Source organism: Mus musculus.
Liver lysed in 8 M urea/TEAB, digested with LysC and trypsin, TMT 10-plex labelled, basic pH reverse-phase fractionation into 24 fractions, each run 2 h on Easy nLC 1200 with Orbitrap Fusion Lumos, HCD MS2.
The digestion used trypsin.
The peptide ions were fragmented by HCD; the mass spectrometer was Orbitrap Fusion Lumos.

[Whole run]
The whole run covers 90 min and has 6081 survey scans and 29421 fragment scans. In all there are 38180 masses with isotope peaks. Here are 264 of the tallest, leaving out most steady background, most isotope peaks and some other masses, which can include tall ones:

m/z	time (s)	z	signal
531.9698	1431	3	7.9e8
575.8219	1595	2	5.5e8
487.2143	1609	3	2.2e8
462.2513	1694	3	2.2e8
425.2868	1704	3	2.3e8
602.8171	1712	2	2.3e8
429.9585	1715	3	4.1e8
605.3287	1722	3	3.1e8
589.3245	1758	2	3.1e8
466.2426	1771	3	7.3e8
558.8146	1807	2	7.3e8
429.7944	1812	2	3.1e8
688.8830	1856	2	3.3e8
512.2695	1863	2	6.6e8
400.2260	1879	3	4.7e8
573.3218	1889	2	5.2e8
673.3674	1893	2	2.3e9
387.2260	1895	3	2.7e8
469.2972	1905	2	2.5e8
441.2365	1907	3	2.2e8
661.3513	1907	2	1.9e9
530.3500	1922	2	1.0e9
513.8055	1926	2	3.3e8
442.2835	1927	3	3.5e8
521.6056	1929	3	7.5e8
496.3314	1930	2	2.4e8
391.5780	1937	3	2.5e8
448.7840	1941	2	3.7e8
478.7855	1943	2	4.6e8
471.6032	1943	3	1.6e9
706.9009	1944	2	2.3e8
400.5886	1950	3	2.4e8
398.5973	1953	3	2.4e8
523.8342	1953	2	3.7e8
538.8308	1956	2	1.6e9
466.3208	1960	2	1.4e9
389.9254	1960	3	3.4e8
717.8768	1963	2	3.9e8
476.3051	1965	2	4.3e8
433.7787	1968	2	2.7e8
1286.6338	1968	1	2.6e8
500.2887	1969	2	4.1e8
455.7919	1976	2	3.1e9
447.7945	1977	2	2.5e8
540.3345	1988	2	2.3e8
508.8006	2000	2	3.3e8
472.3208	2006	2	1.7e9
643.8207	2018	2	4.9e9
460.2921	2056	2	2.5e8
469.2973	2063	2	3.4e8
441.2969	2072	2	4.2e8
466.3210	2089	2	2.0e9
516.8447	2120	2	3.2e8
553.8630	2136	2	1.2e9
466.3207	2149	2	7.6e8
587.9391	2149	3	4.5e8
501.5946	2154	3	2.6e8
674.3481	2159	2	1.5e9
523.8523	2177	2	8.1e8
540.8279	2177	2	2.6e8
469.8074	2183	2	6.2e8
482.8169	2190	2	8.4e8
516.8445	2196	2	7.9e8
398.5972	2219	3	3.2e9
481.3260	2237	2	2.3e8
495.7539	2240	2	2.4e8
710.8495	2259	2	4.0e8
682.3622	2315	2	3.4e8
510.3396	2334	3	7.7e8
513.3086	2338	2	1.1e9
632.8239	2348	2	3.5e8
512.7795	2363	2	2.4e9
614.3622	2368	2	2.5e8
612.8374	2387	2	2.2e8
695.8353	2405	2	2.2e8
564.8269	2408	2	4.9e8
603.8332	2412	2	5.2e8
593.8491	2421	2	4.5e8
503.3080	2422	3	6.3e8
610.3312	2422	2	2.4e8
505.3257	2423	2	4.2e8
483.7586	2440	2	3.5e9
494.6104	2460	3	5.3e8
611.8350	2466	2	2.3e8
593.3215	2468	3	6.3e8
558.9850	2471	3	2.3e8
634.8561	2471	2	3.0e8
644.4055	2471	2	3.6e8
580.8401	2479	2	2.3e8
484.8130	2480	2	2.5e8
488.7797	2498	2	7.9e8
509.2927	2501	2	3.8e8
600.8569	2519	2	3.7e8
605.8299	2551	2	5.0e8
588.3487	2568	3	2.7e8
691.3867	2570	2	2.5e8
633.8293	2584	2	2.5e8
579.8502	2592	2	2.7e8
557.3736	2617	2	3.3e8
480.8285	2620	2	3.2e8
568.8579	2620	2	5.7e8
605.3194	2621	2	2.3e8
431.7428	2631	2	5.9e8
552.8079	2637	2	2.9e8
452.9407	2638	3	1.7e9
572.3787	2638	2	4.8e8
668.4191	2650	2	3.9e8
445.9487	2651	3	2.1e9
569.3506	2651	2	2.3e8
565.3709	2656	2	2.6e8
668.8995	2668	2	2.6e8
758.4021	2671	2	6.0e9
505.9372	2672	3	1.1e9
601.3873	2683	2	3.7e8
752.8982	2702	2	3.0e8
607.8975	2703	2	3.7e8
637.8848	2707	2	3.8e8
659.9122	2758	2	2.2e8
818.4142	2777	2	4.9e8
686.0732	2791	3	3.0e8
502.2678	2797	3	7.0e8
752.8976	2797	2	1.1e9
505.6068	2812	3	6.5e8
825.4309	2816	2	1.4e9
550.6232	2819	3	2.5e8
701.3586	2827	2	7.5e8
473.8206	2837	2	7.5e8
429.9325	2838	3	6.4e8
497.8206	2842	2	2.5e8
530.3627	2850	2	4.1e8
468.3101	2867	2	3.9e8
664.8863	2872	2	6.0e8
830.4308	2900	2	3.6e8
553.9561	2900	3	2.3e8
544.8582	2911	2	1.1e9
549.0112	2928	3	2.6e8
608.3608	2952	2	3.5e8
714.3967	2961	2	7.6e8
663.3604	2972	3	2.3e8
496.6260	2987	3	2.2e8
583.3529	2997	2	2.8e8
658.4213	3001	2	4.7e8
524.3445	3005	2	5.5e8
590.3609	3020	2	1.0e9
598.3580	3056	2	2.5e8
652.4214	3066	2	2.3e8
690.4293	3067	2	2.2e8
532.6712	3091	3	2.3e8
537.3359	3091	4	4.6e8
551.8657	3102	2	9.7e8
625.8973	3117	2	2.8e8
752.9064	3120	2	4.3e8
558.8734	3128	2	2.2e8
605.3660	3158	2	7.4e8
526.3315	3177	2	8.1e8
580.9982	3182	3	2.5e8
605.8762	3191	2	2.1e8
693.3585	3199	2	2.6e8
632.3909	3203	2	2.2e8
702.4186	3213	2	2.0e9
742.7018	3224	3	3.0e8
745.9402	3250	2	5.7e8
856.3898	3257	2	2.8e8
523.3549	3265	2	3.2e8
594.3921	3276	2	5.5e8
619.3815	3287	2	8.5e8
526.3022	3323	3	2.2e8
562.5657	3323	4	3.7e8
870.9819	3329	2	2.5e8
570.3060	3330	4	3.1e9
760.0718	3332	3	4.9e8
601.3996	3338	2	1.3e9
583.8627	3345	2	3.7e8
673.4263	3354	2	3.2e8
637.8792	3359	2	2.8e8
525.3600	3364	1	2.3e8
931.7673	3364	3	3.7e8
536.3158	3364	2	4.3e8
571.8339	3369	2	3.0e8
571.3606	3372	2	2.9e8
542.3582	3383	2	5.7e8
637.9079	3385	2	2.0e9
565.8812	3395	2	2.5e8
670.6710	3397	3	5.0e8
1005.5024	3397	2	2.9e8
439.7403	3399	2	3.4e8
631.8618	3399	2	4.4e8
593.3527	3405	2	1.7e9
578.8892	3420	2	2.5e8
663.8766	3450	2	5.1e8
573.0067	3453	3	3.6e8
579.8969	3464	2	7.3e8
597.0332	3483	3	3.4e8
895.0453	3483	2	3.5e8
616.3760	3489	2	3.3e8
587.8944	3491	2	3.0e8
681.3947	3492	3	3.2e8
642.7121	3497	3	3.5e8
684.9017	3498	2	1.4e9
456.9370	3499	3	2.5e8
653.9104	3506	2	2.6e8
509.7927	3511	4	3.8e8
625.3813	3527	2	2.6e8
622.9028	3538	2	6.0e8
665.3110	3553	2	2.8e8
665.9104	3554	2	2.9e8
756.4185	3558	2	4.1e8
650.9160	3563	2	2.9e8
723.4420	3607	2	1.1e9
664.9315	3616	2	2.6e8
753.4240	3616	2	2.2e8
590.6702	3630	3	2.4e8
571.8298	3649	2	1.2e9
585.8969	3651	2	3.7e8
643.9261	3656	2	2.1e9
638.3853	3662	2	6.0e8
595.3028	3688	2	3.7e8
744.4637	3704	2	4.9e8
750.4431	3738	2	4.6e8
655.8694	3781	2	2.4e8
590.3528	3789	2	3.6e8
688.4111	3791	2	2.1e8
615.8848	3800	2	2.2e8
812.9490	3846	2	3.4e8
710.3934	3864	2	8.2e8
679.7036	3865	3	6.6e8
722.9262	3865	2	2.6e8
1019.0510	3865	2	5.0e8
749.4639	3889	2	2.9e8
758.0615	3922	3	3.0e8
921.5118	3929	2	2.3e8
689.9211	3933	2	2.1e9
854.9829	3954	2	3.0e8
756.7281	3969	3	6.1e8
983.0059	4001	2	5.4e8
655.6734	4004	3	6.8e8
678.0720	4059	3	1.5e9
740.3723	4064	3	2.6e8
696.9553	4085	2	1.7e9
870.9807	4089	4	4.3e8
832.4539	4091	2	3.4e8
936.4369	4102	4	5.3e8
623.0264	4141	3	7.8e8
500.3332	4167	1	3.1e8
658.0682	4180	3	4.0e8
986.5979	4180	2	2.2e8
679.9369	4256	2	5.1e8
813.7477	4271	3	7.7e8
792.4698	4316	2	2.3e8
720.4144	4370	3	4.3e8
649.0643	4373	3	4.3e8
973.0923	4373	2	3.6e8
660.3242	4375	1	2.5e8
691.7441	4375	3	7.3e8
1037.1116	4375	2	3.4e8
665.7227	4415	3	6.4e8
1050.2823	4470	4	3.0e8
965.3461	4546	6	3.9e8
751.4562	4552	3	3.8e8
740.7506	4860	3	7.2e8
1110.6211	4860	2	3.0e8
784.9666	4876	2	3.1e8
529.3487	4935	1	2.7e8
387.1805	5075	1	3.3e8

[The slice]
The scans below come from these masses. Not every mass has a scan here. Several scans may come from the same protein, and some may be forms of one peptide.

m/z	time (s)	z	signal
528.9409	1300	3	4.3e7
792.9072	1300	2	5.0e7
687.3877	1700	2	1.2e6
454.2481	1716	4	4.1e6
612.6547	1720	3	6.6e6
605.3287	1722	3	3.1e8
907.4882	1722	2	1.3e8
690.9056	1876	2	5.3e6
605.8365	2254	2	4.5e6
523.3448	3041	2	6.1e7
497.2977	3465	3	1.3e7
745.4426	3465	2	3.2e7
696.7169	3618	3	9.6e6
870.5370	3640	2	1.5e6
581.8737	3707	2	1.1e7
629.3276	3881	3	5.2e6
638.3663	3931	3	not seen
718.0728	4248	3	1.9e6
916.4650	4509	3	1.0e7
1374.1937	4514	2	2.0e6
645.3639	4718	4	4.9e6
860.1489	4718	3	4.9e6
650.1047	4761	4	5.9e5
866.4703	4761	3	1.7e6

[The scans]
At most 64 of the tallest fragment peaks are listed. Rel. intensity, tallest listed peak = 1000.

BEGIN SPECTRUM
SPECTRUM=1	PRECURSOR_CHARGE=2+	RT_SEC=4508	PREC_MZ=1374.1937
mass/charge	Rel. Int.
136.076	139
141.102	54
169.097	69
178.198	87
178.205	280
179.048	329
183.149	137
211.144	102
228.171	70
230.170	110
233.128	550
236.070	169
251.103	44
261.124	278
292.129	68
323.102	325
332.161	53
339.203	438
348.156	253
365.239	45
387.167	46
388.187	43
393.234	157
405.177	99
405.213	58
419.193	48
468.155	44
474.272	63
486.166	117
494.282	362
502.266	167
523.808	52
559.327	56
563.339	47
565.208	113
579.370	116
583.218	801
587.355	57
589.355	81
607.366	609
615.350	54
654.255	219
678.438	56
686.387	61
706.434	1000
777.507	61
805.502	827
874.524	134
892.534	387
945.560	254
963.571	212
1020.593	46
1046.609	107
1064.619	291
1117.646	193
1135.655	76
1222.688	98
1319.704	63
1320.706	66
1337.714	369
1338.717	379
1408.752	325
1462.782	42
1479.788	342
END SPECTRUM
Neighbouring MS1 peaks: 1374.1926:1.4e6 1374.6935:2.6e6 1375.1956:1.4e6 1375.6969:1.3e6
Marked peaks: 706.434 b4 | 805.502 b5 | 583.218 y5 | 607.366 b3 | 233.128 int(PY-CO) | 339.203 int(PLQ) | 892.534 b6 | 1338.717 b11 isotope | 1337.714 b11 | 494.282 b2 | 1479.788 b13 | 179.048 y1 | 323.102 y3 | 1408.752 b12 | 1064.619 b8 | 261.124 int(PY) | 945.560 b7-H2O | 348.156 int(PYS) | 654.255 y6 | 963.571 b7 | 1117.646 b9-H2O | 236.070 y2 | 502.266 int(PLQY) | 393.234 b1 | 136.076 immonium Y | 183.149 int(PL-CO) | 874.524 b6-H2O | 486.166 y4 | 579.370 a3 | 565.208 y5-H2O | 230.170 cleaved tag | 1046.609 b8-H2O | 211.144 int(PL) | 405.177 int(PYSG) | 1222.688 b10 | 589.355 b3-H2O | 1135.655 b9 | 169.097 int(AP) | 292.129 int(QY) | 1320.706 b11-H2O isotope | 1319.704 b11-H2O | 686.387 int(PLQYLA) | 777.507 a5 | 405.213 int(LQY) | 678.438 a4 | 141.102 int(AP-CO) | 615.350 int(PLQYL) | 332.161 int(APY) | 419.193 int(APYS) | 365.239 a1 | 468.155 y4-H2O | 251.103 int(YS)
Best match: (+229.16)-YTIVVSATASDAAPLQYLAPYSGC(+57.02)
Certainty: 0.99

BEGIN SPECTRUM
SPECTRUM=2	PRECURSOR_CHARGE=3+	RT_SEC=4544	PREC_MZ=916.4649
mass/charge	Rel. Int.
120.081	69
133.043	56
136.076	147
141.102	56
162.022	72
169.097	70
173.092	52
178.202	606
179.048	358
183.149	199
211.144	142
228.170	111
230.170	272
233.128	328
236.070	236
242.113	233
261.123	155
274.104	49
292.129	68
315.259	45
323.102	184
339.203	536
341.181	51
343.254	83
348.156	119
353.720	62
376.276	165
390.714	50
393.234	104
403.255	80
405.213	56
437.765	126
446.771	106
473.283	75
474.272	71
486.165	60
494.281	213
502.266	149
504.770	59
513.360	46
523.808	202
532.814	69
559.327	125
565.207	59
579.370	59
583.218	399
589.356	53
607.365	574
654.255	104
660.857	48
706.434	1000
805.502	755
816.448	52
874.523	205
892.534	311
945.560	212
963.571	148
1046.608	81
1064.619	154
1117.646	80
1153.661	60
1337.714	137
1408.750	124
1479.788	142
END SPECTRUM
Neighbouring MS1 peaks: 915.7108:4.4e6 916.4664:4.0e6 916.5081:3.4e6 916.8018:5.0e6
Same neutral mass as scan 1, at another charge. The peaks in common include scan 1's b12, b13, y1, y2, y3, y4, y5 and y6.
Marked peaks: 706.434 b4 | 805.502 b5 | 607.365 b3 | 339.203 int(PLQ) | 583.218 y5 | 179.048 y1 | 233.128 int(PY-CO) | 892.534 b6 | 230.170 cleaved tag | 236.070 y2 | 494.281 b2 | 945.560 b7-H2O | 874.523 b6-H2O | 183.149 int(PL-CO) | 323.102 y3 | 261.123 int(PY) | 1064.619 b8 | 502.266 int(PLQY) | 963.571 b7 | 136.076 immonium Y | 211.144 int(PL) | 1479.788 b13 | 1337.714 b11 | 1408.750 b12 | 348.156 int(PYS) | 654.255 y6 | 393.234 b1 | 1046.608 b8-H2O | 1117.646 b9-H2O | 169.097 int(AP) | 292.129 int(QY) | 486.165 y4 | 565.207 y5-H2O | 579.370 a3 | 405.213 int(LQY) | 141.102 int(AP-CO) | 133.043 immonium C(cam) | 589.356 b3-H2O | 173.092 int(AT) | 274.104 int(ASD)
Best match: (+229.16)-YTIVVSATASDAAPLQYLAPYSGC(+57.02)
Certainty: 0.99

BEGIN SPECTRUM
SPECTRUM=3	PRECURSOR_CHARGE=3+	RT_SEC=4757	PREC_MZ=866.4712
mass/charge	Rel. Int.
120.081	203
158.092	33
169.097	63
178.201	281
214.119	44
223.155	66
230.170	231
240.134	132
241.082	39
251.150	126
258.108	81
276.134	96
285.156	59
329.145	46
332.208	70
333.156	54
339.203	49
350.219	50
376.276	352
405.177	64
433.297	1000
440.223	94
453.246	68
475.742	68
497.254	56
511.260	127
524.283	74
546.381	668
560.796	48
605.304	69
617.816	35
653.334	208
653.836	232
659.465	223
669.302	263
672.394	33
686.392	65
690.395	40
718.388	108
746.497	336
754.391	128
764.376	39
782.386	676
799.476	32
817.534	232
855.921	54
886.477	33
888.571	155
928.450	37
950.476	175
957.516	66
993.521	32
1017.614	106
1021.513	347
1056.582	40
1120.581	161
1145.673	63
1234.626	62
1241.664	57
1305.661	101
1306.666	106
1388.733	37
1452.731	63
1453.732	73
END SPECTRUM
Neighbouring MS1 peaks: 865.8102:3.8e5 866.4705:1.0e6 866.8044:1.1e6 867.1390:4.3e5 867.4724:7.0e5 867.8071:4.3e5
Marked peaks: 433.297 y2 | 782.386 b7 | 546.381 y3 | 376.276 y1 | 1021.513 b10 | 746.497 y5 | 669.302 b6 | 817.534 y6 | 653.836 b13²⁺ isotope | 230.170 cleaved tag | 659.465 y4 | 653.334 b13²⁺ | 120.081 immonium F | 950.476 b9 | 1120.581 b11 | 888.571 y7 | 240.134 int(PAA) | 754.391 a7 | 511.260 b10²⁺ | 251.150 b2 | 718.388 b7-CH4SO | 1017.614 y8 | 1306.666 b13 isotope | 1305.661 b13 | 276.134 int(FQ) | 440.223 b8²⁺ | 258.108 int(QE) | 524.283 int(PAAVNA) | 1453.732 b14 isotope | 332.208 b3-H2O | 605.304 b6-CH4SO | 453.246 int(PAAVN) | 475.742 b9²⁺ | 957.516 b10-CH4SO | 223.155 a2 | 405.177 int(FQE) | 1145.673 y9 | 1452.731 b14 | 169.097 int(PA) | 1234.626 b12 | 285.156 int(AVN) | 1241.664 b13-CH4SO | 497.254 b4 | 333.156 int(NAF) | 350.219 b3 | 339.203 int(PAAV) | 560.796 b11²⁺ | 329.145 int(QEA) | 214.119 int(VN) | 1056.582 b11-CH4SO | 764.376 b7-H2O | 1388.733 b14-CH4SO | 617.816 b12²⁺ | 886.477 b9-CH4SO | 993.521 a10
Best match: HLVM(+15.99)GDIPAAVNAFQEAASLLGK(+229.16)
Certainty: 0.99

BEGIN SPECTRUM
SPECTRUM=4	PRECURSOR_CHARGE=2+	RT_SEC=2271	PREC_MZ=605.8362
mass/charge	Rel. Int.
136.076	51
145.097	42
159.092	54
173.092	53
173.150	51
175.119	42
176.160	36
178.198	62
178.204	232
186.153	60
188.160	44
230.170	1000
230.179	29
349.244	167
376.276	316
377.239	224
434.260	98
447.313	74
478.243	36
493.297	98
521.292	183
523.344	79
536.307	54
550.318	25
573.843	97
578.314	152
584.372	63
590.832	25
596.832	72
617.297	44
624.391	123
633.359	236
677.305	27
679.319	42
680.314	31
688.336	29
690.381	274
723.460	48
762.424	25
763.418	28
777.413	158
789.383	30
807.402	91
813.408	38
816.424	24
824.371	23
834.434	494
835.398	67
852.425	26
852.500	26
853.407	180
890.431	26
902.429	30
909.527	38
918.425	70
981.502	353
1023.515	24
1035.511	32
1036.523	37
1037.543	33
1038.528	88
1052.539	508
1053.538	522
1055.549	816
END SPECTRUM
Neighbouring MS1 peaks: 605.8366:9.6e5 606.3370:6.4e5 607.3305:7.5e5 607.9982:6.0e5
Marked peaks: 230.170 cleaved tag | 834.434 y6 | 376.276 y1 | 690.381 y4 | 633.359 y3 | 377.239 b1 | 521.292 b3 | 349.244 a1 | 777.413 y5 | 578.314 b4 | 493.297 a3 | 434.260 b2 | 807.402 a6 | 596.832 precursor-H2O²⁺ | 835.398 b6 | 536.307 y2 | 550.318 a4 | 816.424 y6-H2O
Best match: (+229.16)-FGSGPC(+57.02)K(+229.16)
Certainty: 0.99

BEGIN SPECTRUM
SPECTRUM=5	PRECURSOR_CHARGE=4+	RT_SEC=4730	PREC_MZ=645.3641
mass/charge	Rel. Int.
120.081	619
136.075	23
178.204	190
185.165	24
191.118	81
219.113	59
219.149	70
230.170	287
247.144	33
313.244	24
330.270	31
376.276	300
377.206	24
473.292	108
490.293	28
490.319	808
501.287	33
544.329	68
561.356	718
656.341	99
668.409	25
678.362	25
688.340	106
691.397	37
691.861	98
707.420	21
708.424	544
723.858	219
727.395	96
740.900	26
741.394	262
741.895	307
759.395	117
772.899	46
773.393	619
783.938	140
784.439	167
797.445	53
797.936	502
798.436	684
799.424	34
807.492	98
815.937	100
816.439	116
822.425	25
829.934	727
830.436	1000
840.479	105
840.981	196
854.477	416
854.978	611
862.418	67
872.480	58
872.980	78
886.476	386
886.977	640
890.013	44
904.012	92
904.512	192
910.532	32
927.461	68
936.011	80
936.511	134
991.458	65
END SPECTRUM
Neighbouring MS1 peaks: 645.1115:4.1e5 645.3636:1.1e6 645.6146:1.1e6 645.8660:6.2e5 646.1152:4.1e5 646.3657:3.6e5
Marked peaks: 830.436 b12²⁺ isotope | 490.319 y2 | 829.934 b12²⁺ | 561.356 y3 | 886.977 b13²⁺ isotope | 120.081 immonium F | 773.393 b11²⁺ | 708.424 y4 | 886.476 b13²⁺ | 376.276 y1 | 230.170 cleaved tag | 723.858 b10²⁺ | 936.511 b14²⁺ isotope | 473.292 y2-NH3 | 688.340 b9²⁺ | 807.492 y5 | 191.118 int(FA-CO) | 936.011 b14²⁺ | 219.149 int(VF-CO) | 927.461 b6-CH4SO | 544.329 y3-NH3 | 862.418 b5 | 991.458 b6 | 219.113 int(FA) | 691.397 y4-NH3 | 247.144 int(VF) | 490.293 b2 | 377.206 b1
Best match: (+229.16)-M(+15.99)LQEDELRDAVLLVFANK(+229.16)
Certainty: 0.99

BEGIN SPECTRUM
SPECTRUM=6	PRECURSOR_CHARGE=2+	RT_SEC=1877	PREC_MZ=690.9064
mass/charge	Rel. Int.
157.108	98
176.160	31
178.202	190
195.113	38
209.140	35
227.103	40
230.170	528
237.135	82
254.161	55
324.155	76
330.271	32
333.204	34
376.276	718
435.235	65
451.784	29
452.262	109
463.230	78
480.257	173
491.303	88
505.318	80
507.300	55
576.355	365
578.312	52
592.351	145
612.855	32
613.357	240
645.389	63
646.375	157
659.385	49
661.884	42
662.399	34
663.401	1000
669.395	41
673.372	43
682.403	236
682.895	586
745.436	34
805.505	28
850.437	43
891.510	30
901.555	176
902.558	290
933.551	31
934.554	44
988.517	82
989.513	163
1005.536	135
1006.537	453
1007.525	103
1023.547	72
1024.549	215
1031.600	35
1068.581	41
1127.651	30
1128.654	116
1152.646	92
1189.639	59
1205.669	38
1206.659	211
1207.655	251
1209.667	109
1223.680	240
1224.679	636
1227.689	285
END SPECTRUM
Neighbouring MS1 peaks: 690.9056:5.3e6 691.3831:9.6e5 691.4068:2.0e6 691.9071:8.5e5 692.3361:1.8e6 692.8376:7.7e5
Marked peaks: no assignments
Best match: not identified

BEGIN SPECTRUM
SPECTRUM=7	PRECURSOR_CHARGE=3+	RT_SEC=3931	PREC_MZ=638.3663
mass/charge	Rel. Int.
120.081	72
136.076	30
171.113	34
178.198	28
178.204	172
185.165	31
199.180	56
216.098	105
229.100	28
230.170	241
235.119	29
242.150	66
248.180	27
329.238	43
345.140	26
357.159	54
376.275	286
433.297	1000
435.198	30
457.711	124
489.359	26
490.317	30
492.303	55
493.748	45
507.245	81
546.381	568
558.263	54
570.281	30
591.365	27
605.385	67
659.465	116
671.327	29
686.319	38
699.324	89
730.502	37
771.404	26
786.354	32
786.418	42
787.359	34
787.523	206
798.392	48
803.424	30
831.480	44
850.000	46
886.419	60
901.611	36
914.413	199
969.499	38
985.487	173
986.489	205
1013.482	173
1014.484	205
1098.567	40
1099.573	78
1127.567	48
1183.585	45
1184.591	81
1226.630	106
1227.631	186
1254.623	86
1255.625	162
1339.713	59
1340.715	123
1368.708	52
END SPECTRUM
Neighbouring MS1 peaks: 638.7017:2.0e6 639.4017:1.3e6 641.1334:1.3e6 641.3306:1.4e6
Marked peaks: 433.297 y2 | 546.381 y3 | 376.275 y1 | 230.170 cleaved tag | 787.523 y6 | 986.489 a9 isotope | 1014.484 b9 isotope | 914.413 b8 | 985.487 a9 | 1013.482 b9 | 457.711 b8²⁺ | 659.465 y4 | 1226.630 a12 | 216.098 b2 | 1254.623 b12 | 507.245 b9²⁺ | 242.150 int(IGA) | 886.419 a8 | 558.263 b5 | 357.159 int(PMQ) | 1183.585 b11 | 730.502 y5 | 171.113 int(IG) | 786.354 b7 | 229.100 int(PM) | 345.140 b3
Best match: SQEGRPMQVIGALIGK(+229.16)
Certainty: 0.99

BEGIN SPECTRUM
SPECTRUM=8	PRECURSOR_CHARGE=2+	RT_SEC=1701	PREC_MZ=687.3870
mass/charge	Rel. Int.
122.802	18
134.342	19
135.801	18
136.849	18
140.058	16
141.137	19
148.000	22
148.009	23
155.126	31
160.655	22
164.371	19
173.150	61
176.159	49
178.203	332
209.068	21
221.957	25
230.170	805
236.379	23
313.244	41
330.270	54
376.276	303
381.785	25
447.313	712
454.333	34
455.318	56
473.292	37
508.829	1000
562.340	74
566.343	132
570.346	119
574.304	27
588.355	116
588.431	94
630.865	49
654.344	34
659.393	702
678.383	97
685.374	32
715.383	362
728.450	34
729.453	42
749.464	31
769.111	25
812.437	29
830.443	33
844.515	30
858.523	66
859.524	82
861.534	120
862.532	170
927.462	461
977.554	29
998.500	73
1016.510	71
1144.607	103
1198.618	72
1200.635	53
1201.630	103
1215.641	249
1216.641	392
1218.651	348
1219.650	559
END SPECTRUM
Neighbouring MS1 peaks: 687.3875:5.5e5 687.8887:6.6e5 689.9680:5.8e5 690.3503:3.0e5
Marked peaks: 508.829 y5²⁺ | 230.170 cleaved tag | 447.313 y2 | 659.393 y4 | 927.462 b6 | 715.383 b4 | 376.276 y1 | 566.343 y6²⁺ | 570.346 int(DK(+229.16)P) | 678.383 precursor-H2O²⁺ | 562.340 y3 | 998.500 b7 | 455.318 int(K(+229.16)P) | 630.865 y7²⁺ | 473.292 int(DK(+229.16)) | 685.374 int(DK(+229.16)PD) | 812.437 b5
Best match: (+42.01)-AEDK(+229.16)PDAK(+229.16)
Certainty: 0.98

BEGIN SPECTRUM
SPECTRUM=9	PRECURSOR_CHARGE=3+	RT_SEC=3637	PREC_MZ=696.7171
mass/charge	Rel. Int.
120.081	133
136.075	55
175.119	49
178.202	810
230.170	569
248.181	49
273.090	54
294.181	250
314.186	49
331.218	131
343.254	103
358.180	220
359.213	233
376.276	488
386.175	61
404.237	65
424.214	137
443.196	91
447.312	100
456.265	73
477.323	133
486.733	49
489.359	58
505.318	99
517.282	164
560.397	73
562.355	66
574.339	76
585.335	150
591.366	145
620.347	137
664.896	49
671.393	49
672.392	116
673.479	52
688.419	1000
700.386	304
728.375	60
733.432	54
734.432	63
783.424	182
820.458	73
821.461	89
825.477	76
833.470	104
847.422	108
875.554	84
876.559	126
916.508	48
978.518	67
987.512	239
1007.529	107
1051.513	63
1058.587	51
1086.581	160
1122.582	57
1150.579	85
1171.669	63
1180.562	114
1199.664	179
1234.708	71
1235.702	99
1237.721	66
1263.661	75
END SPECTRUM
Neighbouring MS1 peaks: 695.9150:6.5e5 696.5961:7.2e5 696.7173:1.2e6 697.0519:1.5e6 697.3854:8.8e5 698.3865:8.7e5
Marked peaks: 688.419 y4 | 230.170 cleaved tag | 376.276 y1 | 700.386 b4 | 987.512 b7-CH4SO | 359.213 b1 | 783.424 b5-CH4SO | 1199.664 b9-CH4SO | 1086.581 b8-CH4SO | 591.366 y3 | 120.081 immonium F | 477.323 y2 | 331.218 a1 | 672.392 a4 | 847.422 b5 | 1150.579 b8 | 825.477 y5 | 574.339 y3-NH3 | 1263.661 b9 | 456.265 b2 | 404.237 y5-H2O²⁺ | 1051.513 b7 | 1122.582 a8 | 671.393 y4-NH3
Best match: (+229.16)-EPPFM(+15.99)FGVLHPNTK(+229.16)
Certainty: 0.99

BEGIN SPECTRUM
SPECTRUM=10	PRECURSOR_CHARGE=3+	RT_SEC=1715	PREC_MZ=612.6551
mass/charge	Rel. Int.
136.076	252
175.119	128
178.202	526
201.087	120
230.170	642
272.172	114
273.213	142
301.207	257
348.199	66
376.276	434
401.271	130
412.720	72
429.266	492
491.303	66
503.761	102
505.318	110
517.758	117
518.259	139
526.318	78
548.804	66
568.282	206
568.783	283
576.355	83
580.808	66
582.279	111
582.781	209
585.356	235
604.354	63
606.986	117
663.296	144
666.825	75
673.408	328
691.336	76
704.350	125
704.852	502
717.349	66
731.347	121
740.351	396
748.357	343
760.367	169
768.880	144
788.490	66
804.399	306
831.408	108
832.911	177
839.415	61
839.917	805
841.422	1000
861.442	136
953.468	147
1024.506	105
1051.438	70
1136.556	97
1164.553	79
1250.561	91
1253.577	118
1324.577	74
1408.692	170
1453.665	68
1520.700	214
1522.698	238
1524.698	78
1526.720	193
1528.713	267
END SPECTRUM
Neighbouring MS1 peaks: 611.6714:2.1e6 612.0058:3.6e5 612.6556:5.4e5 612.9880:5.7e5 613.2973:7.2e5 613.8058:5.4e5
Marked peaks: 230.170 cleaved tag | 429.266 b2 | 376.276 y1 | 673.408 y4 | 301.207 b1 | 953.468 y6 | 273.213 a1 | 401.271 a2 | 704.350 y11²⁺ | 505.318 y2 | 1024.506 y7 | 576.355 y3 | 526.318 b3
Best match: (+229.16)-AQPSQAAEEPAEK(+229.16) with a sodium ion in place of a proton (+21.982 Da) (unlocalised)
Certainty: 0.90

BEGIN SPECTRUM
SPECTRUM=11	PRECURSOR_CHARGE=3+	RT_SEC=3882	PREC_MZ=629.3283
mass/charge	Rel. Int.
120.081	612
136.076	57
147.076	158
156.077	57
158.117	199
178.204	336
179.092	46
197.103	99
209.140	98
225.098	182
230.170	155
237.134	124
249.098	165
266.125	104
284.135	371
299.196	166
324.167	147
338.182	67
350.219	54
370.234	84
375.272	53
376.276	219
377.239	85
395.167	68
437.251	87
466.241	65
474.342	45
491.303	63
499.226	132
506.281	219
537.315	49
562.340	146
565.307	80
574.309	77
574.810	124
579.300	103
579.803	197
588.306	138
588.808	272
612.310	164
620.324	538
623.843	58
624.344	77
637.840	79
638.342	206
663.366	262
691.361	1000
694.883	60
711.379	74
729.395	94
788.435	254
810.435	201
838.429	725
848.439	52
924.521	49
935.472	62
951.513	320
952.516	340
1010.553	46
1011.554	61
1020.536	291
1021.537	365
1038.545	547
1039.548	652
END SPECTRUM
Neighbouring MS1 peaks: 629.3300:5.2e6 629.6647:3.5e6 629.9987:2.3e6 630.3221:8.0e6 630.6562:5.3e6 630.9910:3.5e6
Marked peaks: 691.361 b4 | 838.429 b5 | 1039.548 b7 isotope | 120.081 immonium F | 1038.545 b7 | 620.324 b3 | 284.135 y2 | 1021.537 b7-H2O isotope | 952.516 b6 isotope | 951.513 b6 | 1020.536 b7-H2O | 663.366 a4 | 506.281 b2 | 810.435 a5 | 225.098 int(SH) | 612.310 y5 | 147.076 y1 | 230.170 cleaved tag | 324.167 int(SHV) | 588.306 b8²⁺ | 499.226 y4 | 237.134 int(HV) | 266.125 y2-H2O | 579.300 b8-H2O²⁺ | 197.103 int(SH-CO) | 209.140 int(HV-CO) | 437.251 int(LSHV) | 377.239 b1 | 637.840 b9²⁺ | 711.379 y6 | 395.167 y3-NH3 | 338.182 int(LSH) | 466.241 int(ISQH) | 935.472 y8 | 350.219 int(HVI) | 848.439 y7 | 1010.553 a7
Best match: (+229.16)-FENAFLSHVISQHQ
Certainty: 0.99

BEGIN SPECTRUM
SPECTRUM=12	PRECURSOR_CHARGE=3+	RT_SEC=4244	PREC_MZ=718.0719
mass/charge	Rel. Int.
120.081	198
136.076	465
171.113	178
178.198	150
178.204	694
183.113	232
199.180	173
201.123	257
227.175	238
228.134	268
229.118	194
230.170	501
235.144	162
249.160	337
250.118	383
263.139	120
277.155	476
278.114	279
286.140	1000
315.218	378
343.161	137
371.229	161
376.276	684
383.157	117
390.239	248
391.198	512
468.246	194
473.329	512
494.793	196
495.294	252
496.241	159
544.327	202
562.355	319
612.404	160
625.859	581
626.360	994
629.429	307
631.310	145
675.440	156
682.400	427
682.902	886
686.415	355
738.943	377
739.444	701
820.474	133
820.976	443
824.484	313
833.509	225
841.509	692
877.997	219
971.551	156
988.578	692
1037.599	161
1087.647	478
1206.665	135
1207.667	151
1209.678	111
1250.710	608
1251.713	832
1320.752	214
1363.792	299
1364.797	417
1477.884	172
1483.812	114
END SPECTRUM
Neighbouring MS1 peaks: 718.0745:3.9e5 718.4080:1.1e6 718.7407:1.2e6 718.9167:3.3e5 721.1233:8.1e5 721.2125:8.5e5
Marked peaks: 286.140 b3 | 1251.713 y8 isotope | 988.578 y6 | 841.509 y5 | 376.276 y1 | 1250.710 y8 | 625.859 y8²⁺ | 473.329 y2 | 391.198 int(LNY) | 230.170 cleaved tag | 1087.647 y7 | 277.155 int(YL) | 136.076 immonium Y | 682.400 y9²⁺ | 1364.797 y9 isotope | 250.118 int(NY-CO) | 315.218 y3²⁺ | 738.943 y10²⁺ | 249.160 int(YL-CO) | 824.484 y5-NH3 | 629.429 y3 | 1363.792 y9 | 278.114 int(NY) | 228.134 int(LN) | 201.123 int(DL-CO) | 390.239 int(YLI) | 227.175 int(LI) | 544.327 y7²⁺ | 120.081 immonium F | 494.793 y6²⁺ | 229.118 int(DL) | 171.113 b2 | 199.180 int(LI-CO) | 235.144 int(YV-CO) | 612.404 y3-NH3 | 496.241 b5-NH3 | 971.551 y6-NH3 | 343.161 int(DLN) | 820.474 y11²⁺ | 263.139 int(YV)
Best match: LGDLNYLIYVFPDRPK(+229.16)
Certainty: 0.99

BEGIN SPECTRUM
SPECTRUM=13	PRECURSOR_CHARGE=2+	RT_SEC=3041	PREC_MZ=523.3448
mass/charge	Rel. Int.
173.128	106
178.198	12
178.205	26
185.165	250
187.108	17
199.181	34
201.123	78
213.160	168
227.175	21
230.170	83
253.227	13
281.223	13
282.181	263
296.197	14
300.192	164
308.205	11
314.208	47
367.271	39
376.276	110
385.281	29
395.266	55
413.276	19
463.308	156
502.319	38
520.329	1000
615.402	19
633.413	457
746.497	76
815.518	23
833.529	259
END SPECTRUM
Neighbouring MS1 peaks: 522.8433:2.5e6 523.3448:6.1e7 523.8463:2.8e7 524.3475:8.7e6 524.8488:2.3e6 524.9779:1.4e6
Marked peaks: 520.329 y3 | 633.413 y4 | 282.181 b3-H2O | 833.529 y6 | 185.165 a2 | 213.160 b2 | 300.192 b3 | 463.308 y2 | 376.276 y1 | 173.128 int(SL-CO) | 230.170 cleaved tag | 201.123 int(SL) | 746.497 y5 | 395.266 b4-H2O | 314.208 int(SLI) | 502.319 y3-H2O | 199.181 int(LI-CO) | 385.281 a4 | 815.518 y6-H2O | 227.175 int(LI) | 615.402 y4-H2O | 413.276 b4 | 187.108 int(VS) | 296.197 int(SLI-H2O) | 308.205 y4-H2O²⁺
Best match: LVSLIGSK(+229.16)
Certainty: 0.99

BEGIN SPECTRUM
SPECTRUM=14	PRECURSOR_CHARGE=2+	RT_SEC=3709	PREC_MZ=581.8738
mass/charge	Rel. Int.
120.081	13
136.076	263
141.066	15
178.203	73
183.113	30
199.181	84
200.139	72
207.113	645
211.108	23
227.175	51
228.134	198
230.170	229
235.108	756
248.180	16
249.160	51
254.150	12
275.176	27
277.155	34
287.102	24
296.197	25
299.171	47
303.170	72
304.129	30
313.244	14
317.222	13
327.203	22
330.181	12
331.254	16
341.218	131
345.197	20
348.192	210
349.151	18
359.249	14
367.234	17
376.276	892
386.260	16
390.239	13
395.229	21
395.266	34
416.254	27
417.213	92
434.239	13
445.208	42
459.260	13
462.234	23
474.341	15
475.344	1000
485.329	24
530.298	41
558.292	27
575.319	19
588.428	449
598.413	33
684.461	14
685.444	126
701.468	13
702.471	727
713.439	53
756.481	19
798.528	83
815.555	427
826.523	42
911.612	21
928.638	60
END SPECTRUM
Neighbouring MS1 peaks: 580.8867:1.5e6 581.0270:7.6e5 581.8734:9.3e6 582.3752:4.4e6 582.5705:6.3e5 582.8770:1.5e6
Marked peaks: 475.344 y2 | 376.276 y1 | 235.108 b2 | 702.471 y4 | 207.113 a2 | 588.428 y3 | 815.555 y5 | 136.076 immonium Y | 230.170 cleaved tag | 348.192 b3 | 228.134 int(LN) | 341.218 int(ILN) | 685.444 y4-NH3 | 199.181 int(IL-CO) | 798.528 y5-NH3 | 200.139 int(LN-CO) | 928.638 y6 | 249.160 int(YI-CO) | 227.175 int(IL) | 277.155 int(YI) | 558.292 b5-NH3 | 327.203 int(NLV) | 911.612 y6-NH3 | 575.319 b5 | 684.461 y4-H2O | 359.249 y1-NH3 | 390.239 int(YIL) | 330.181 b3-H2O
Best match: AYILNLVK(+229.16)
Certainty: 0.99

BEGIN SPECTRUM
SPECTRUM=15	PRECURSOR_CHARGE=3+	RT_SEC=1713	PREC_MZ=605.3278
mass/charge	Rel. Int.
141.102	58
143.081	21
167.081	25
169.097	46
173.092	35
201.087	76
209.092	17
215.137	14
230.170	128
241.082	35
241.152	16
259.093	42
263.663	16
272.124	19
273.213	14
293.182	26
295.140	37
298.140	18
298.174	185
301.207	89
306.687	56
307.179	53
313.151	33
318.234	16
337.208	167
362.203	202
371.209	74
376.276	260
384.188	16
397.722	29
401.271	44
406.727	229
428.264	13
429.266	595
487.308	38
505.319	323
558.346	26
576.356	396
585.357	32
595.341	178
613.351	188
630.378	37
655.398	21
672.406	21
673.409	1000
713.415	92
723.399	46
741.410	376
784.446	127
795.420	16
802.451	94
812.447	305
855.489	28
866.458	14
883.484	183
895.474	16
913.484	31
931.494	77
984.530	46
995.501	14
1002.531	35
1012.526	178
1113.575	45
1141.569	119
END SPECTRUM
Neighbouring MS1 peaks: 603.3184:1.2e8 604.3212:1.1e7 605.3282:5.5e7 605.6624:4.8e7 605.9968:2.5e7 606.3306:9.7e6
Against scan 10, the neutral mass is about 21.98 Da lighter. Recurring here: that scan's b1, b2, y1, y2, y3 and y4. Shifted by that mass: that scan's y6 to 931.494, y7 to 1002.531.
Marked peaks: 673.409 y4 | 429.266 b2 | 576.356 y3 | 741.410 b5 | 505.319 y2 | 812.447 b6 | 376.276 y1 | 613.351 b4 | 883.484 b7 | 595.341 b4-H2O | 1012.526 b8 | 337.208 y4²⁺ | 230.170 cleaved tag | 784.446 y5-H2O | 1141.569 b9 | 802.451 y5 | 713.415 a5 | 301.207 b1 | 931.494 y6 | 201.087 int(AE) | 141.102 int(PA-CO) | 984.530 a8 | 169.097 int(PA) | 723.399 b5-H2O | 1113.575 a9 | 401.271 a2 | 259.093 int(EE) | 487.308 y2-H2O | 295.140 int(QPS-H2O) | 1002.531 y7 | 173.092 int(AE-CO) | 241.082 int(EE-H2O) | 313.151 int(QPS) | 585.357 a4 | 913.484 y6-H2O | 855.489 a7 | 558.346 y3-H2O | 143.081 int(AA) | 655.398 y4-H2O | 272.124 int(AAE) | 298.140 int(EPA) | 795.420 b6-NH3 | 384.188 int(PSQA) | 273.213 a1 | 866.458 b7-NH3 | 995.501 b8-NH3
Best match: (+229.16)-AQPSQAAEEPAEK(+229.16)
Certainty: 0.99

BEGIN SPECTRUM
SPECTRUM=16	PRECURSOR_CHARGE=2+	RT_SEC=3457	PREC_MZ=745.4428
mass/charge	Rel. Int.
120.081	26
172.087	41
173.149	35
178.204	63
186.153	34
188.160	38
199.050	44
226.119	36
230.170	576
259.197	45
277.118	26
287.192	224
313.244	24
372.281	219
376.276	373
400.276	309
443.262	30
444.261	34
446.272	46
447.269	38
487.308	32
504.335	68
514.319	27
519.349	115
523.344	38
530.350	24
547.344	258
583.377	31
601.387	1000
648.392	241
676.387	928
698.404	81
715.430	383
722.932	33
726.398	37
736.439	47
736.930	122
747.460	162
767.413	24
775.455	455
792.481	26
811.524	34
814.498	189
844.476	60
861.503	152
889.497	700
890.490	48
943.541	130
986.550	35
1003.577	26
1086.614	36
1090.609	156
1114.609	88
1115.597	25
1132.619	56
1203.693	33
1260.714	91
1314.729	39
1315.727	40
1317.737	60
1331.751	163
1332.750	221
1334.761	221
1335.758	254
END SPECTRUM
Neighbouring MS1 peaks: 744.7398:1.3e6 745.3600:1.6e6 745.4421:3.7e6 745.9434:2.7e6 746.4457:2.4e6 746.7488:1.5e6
Marked peaks: 601.387 y3 | 676.387 b4 | 889.497 b6 | 230.170 cleaved tag | 775.455 b5 | 715.430 y4 | 376.276 y1 | 400.276 b2 | 547.344 b3 | 648.392 a4 | 287.192 b1 | 372.281 a2 | 814.498 y5 | 747.460 a5 | 1090.609 y7 | 861.503 a6 | 943.541 y6 | 736.930 precursor-NH3²⁺ | 519.349 a3 | 1114.609 b8 | 698.404 y4-NH3 | 504.335 y2 | 736.439 precursor-H2O²⁺ | 259.197 a1 | 1086.614 a8 | 226.119 int(PQ) | 986.550 b7 | 1203.693 y8 | 487.308 y2-NH3 | 583.377 y3-H2O | 120.081 immonium F | 277.118 int(FE)
Best match: (+229.16)-GLFEVNPQK(+229.16)
Certainty: 0.99

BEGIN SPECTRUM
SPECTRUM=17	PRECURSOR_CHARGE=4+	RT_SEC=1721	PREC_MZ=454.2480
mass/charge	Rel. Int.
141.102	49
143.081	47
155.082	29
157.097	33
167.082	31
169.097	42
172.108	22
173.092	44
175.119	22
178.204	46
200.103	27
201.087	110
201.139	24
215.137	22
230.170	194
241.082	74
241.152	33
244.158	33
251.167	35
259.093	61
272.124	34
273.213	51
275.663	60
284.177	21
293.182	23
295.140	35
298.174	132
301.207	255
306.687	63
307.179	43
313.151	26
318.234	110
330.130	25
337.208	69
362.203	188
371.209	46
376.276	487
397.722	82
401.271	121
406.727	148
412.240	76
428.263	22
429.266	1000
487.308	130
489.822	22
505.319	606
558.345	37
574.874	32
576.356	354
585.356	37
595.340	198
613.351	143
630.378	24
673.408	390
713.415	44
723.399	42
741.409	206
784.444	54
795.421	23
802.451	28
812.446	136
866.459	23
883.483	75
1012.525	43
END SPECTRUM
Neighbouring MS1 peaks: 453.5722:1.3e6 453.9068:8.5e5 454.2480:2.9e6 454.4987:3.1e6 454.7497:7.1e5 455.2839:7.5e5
Same neutral mass as scan 15, at another charge and at about the same time. Shared peaks include scan 15's b7, b8, y1, y2, y3, y4, y4²⁺ and y5.
Marked peaks: 429.266 b2 | 505.319 y2 | 376.276 y1 | 673.408 y4 | 576.356 y3 | 301.207 b1 | 741.409 b5 | 595.340 b4-H2O | 230.170 cleaved tag | 613.351 b4 | 812.446 b6 | 487.308 y2-H2O | 401.271 a2 | 201.087 int(AE) | 412.240 b2-NH3 | 883.483 b7 | 241.082 int(EE-H2O) | 337.208 y4²⁺ | 259.093 int(EE) | 784.444 y5-H2O | 273.213 a1 | 141.102 int(PA-CO) | 143.081 int(AA) | 173.092 int(AE-CO) | 713.415 a5 | 1012.525 b8 | 169.097 int(PA) | 723.399 b5-H2O | 558.345 y3-H2O | 585.356 a4 | 295.140 int(QPS-H2O) | 272.124 int(AAE) | 244.158 y2-H2O²⁺ | 802.451 y5 | 200.103 int(QA) | 313.151 int(QPS) | 330.130 int(AEE) | 866.459 b7-NH3 | 795.421 b6-NH3 | 172.108 int(QA-CO)
Best match: (+229.16)-AQPSQAAEEPAEK(+229.16)
Certainty: 0.99

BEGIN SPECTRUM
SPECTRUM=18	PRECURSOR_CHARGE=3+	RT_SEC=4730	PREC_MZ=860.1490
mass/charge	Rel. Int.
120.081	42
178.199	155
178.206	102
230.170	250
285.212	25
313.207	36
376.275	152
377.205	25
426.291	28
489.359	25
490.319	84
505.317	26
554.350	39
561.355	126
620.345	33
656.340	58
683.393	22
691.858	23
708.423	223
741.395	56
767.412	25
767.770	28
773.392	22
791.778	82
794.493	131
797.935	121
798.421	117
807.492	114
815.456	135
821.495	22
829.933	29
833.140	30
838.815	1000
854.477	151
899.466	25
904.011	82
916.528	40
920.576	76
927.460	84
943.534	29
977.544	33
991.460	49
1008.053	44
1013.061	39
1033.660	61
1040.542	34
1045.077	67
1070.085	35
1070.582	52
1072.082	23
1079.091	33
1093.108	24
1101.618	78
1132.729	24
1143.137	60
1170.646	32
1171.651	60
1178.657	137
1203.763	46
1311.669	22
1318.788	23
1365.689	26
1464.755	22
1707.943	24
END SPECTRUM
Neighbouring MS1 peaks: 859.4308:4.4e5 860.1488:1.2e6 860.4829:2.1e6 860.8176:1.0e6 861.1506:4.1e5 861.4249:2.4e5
The same neutral mass as scan 5, at another charge and at about the same time. The peaks in common include scan 5's b6, b11²⁺, b12²⁺, y1, y2, y3, y4 and y5.
Marked peaks: 838.815 precursor-CH4SO³⁺ | 230.170 cleaved tag | 708.423 y4 | 376.275 y1 | 854.477 precursor-NH3³⁺ | 794.493 y12²⁺ | 561.355 y3 | 798.421 b5-CH4SO | 807.492 y5 | 927.460 b6-CH4SO | 490.319 y2 | 1101.618 y17²⁺ | 920.576 y6 | 1033.660 y7 | 991.460 b6 | 1203.763 y9 | 120.081 immonium F | 916.528 y14²⁺ | 554.350 b3-CH4SO | 1040.542 b7-CH4SO | 829.933 b12²⁺ | 426.291 b2-CH4SO | 377.205 b1 | 1132.729 y8 | 1707.943 b13-CH4SO | 1093.108 y17-NH3²⁺ | 1318.788 y10 | 773.392 b11²⁺ | 683.393 b4-CH4SO | 1311.669 b9-CH4SO
Best match: (+229.16)-M(+15.99)LQEDELRDAVLLVFANK(+229.16)
Certainty: 0.99

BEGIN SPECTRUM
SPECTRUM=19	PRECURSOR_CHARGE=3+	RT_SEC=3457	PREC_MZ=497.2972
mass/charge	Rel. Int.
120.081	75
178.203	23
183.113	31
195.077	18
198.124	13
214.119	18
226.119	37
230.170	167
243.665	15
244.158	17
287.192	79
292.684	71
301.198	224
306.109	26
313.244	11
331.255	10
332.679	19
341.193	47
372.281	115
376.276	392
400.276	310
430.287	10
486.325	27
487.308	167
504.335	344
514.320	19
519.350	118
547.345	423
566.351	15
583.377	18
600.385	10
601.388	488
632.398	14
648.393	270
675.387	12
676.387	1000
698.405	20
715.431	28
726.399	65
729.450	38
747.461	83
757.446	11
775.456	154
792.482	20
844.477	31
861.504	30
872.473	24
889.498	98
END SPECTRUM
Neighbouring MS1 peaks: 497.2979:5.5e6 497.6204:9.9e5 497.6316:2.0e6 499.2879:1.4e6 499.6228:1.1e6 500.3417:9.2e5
The same neutral mass as scan 16, in a different charge state and at about the same time. Recurring here: that scan's b3, b4, b5, b6, y1, y2, y3 and y4.
Marked peaks: 676.387 b4 | 601.388 y3 | 547.345 b3 | 376.276 y1 | 504.335 y2 | 400.276 b2 | 648.393 a4 | 301.198 y3²⁺ | 487.308 y2-NH3 | 230.170 cleaved tag | 775.456 b5 | 519.350 a3 | 372.281 a2 | 889.498 b6 | 747.461 a5 | 287.192 b1 | 120.081 immonium F | 292.684 y3-NH3²⁺ | 226.119 int(PQ) | 861.504 a6 | 715.431 y4 | 486.325 y2-H2O | 872.473 b6-NH3 | 698.405 y4-NH3 | 214.119 int(VN) | 583.377 y3-H2O | 244.158 y2-NH3²⁺ | 198.124 int(PQ-CO) | 757.446 b5-H2O
Best match: (+229.16)-GLFEVNPQK(+229.16)
Certainty: 0.99

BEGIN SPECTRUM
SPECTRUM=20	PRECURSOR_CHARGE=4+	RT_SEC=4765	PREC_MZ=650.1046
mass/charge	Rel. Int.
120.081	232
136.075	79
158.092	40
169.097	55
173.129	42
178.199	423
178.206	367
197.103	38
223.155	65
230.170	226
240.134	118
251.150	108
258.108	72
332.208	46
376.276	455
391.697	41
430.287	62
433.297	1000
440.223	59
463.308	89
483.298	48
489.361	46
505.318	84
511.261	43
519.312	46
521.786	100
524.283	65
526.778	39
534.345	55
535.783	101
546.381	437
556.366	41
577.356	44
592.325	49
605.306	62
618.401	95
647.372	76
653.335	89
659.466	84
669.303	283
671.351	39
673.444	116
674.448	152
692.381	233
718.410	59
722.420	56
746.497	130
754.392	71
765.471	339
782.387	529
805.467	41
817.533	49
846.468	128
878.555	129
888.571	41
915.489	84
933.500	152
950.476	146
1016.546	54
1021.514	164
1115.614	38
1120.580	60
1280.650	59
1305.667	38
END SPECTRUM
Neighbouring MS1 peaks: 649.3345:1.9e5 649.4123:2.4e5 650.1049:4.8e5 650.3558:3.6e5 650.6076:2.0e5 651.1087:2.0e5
Same neutral mass as scan 3, at another charge and at about the same time. Shared peaks include scan 3's b13²⁺, y1, y2, y3, y4, y5, y6 and y7.
Marked peaks: 433.297 y2 | 782.387 b7 | 376.276 y1 | 546.381 y3 | 669.303 b6 | 120.081 immonium F | 230.170 cleaved tag | 1021.514 b10 | 950.476 b9 | 746.497 y5 | 240.134 int(PAA) | 251.150 b2 | 653.335 b13²⁺ | 659.466 y4 | 258.108 int(QE) | 754.392 a7 | 223.155 a2 | 524.283 int(PAAVNA) | 605.306 b6-CH4SO | 1120.580 b11 | 440.223 b8²⁺ | 169.097 int(PA) | 817.533 y6 | 332.208 b3-H2O | 511.261 b10²⁺ | 888.571 y7 | 391.697 b7²⁺ | 1305.667 b13
Best match: HLVM(+15.99)GDIPAAVNAFQEAASLLGK(+229.16)
Certainty: 0.99

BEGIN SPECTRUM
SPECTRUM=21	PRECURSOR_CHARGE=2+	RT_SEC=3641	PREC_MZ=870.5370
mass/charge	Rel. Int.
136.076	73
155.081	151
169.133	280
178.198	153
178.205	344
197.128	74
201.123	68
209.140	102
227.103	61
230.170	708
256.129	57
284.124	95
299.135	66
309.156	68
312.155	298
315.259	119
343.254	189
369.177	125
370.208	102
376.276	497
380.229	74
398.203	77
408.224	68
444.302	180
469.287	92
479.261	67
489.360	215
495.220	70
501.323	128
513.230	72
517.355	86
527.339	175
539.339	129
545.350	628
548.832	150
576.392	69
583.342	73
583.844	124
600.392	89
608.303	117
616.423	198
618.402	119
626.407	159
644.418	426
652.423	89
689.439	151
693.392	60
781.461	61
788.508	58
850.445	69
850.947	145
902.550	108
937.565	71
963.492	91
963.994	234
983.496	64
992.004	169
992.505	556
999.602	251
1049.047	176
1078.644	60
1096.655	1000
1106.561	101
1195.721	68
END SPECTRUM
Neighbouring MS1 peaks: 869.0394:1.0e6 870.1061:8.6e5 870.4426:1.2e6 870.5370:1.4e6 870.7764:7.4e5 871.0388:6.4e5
Marked peaks: 1096.655 y8 | 230.170 cleaved tag | 545.350 b3 | 376.276 y1 | 644.418 b4 | 169.133 int(VP-CO) | 999.602 y7 | 489.360 y2 | 616.423 a4 | 343.254 b1 | 444.302 b2 | 527.339 b3-H2O | 626.407 b4-H2O | 689.439 y4 | 548.832 y8²⁺ | 315.259 a1 | 618.402 y3 | 608.303 int(PPNVAE) | 902.550 y6 | 600.392 y3-H2O | 517.355 a3 | 197.128 int(VP) | 408.224 int(VPPN) | 309.156 int(PPN) | 201.123 int(TV) | 1195.721 y9 | 479.261 int(PPNVA) | 1078.644 y8-H2O | 788.508 y5
Best match: (+229.16)-LTTVPPNVAELK(+229.16)
Certainty: 0.99

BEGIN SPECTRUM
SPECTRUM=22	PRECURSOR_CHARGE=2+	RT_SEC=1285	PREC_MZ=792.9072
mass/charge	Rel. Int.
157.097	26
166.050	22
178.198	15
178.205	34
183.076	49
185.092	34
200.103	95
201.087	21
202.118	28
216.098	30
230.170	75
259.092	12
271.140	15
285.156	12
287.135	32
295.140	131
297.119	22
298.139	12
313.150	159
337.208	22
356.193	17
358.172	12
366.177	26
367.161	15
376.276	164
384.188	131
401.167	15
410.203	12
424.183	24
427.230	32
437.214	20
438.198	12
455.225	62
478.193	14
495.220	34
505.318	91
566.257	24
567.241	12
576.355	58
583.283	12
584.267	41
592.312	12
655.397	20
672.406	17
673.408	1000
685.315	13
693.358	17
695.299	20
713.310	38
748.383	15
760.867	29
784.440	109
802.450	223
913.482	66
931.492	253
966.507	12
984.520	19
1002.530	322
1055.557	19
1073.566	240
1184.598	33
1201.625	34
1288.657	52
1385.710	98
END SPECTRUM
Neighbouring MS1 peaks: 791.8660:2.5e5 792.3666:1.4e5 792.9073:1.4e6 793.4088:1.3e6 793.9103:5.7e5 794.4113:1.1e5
Relative to scan 15, the neutral mass is about 229.16 Da lighter. Recurring here: scan 15's y1, y2, y3, y4, y5, y6 and y7. Shifted by that mass: scan 15's b2 to 200.103, b4 to 384.188, b6 to 583.283.
Marked peaks: 673.408 y4 | 1002.530 y7 | 931.492 y6 | 1073.566 y8 | 802.450 y5 | 376.276 y1 | 313.150 int(QPS) | 295.140 int(QPS-H2O) | 384.188 b4 | 784.440 y5-H2O | 1385.710 y11 | 200.103 b2 | 505.318 y2 | 230.170 cleaved tag | 913.482 y6-H2O | 455.225 int(PSQAA) | 576.355 y3 | 1288.657 y10 | 183.076 b2-NH3 | 584.267 int(PSQAAE) | 495.220 b5-NH3 | 185.092 int(PS) | 1201.625 y9 | 1184.598 y9-NH3 | 287.135 int(SQA) | 216.098 int(SQ) | 157.097 int(PS-CO) | 366.177 b4-H2O | 566.257 b6-NH3 | 201.087 int(AE) | 655.397 y4-H2O | 1055.557 y8-H2O | 984.520 y7-H2O | 356.193 a4 | 693.358 y11²⁺ | 401.167 int(AAEE) | 748.383 y12-H2O²⁺ | 367.161 b4-NH3 | 271.140 int(QAA) | 583.283 b6 | 298.139 int(EPA) | 592.312 y9-H2O²⁺ | 358.172 int(SQAA) | 259.092 int(EE)
Best match: AQPSQAAEEPAEK(+229.16)
Certainty: 0.99

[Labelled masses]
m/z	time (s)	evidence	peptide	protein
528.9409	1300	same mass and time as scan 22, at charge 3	AQPSQAAEEPAEK(+229.16)	Psma1
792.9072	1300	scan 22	AQPSQAAEEPAEK(+229.16)	Psma1
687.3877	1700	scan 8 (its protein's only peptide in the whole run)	(+42.01)-AEDK(+229.16)PDAK(+229.16)	Rfx5 (rests on one peptide)
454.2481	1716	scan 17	(+229.16)-AQPSQAAEEPAEK(+229.16)	Psma1
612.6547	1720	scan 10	(+229.16)-AQPSQAAEEPAEK(+229.16) and a sodium ion in place of a proton (+21.982 Da), position not fixed by the fragments	Psma1
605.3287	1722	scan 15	(+229.16)-AQPSQAAEEPAEK(+229.16)	Psma1
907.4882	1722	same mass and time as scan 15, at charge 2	(+229.16)-AQPSQAAEEPAEK(+229.16)	Psma1
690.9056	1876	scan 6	not assigned	-
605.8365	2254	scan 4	(+229.16)-FGSGPC(+57.02)K(+229.16)	Apmap
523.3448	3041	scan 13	LVSLIGSK(+229.16)	Psma1
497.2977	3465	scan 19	(+229.16)-GLFEVNPQK(+229.16)	Apmap
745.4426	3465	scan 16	(+229.16)-GLFEVNPQK(+229.16)	Apmap
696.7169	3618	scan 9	(+229.16)-EPPFM(+15.99)FGVLHPNTK(+229.16)	Apmap
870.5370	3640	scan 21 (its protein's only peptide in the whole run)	(+229.16)-LTTVPPNVAELK(+229.16)	Rsu1 (rests on one peptide)
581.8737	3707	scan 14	AYILNLVK(+229.16)	Cct4
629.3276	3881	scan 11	(+229.16)-FENAFLSHVISQHQ	Atp5f1a
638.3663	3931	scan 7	SQEGRPMQVIGALIGK(+229.16)	Cops6
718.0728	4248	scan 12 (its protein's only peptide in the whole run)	LGDLNYLIYVFPDRPK(+229.16)	Stat5a (or a close relative) (rests on one peptide)
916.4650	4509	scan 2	(+229.16)-YTIVVSATASDAAPLQYLAPYSGC(+57.02)	Atp5f1a
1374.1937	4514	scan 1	(+229.16)-YTIVVSATASDAAPLQYLAPYSGC(+57.02)	Atp5f1a
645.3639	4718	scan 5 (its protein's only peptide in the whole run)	(+229.16)-M(+15.99)LQEDELRDAVLLVFANK(+229.16)	Arf5 (rests on one peptide)
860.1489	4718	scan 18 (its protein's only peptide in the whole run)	(+229.16)-M(+15.99)LQEDELRDAVLLVFANK(+229.16)	Arf5 (rests on one peptide)
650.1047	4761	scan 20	HLVM(+15.99)GDIPAAVNAFQEAASLLGK(+229.16)	Nasp
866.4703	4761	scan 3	HLVM(+15.99)GDIPAAVNAFQEAASLLGK(+229.16)	Nasp

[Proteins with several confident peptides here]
- Scans 1, 2 and 11: 2 peptides of ATP synthase F(1) complex subunit alpha, mitochondrial (Atp5f1a, Q03265). These scans cover residues 271-294 and 507-520 of its 553 residues.
- Scans 4, 9, 16 and 19: 3 peptides of Adipocyte plasma membrane-associated protein (Apmap, Q9D7N9). These scans cover residues 73-86, 134-140 and 170-178 of its 415 residues.
- Scans 10, 13, 15, 17 and 22: 2 peptides of Proteasome subunit alpha type-1 (Psma1, Q9R1P4). These scans cover residues 108-115 and 244-256 of its 263 residues.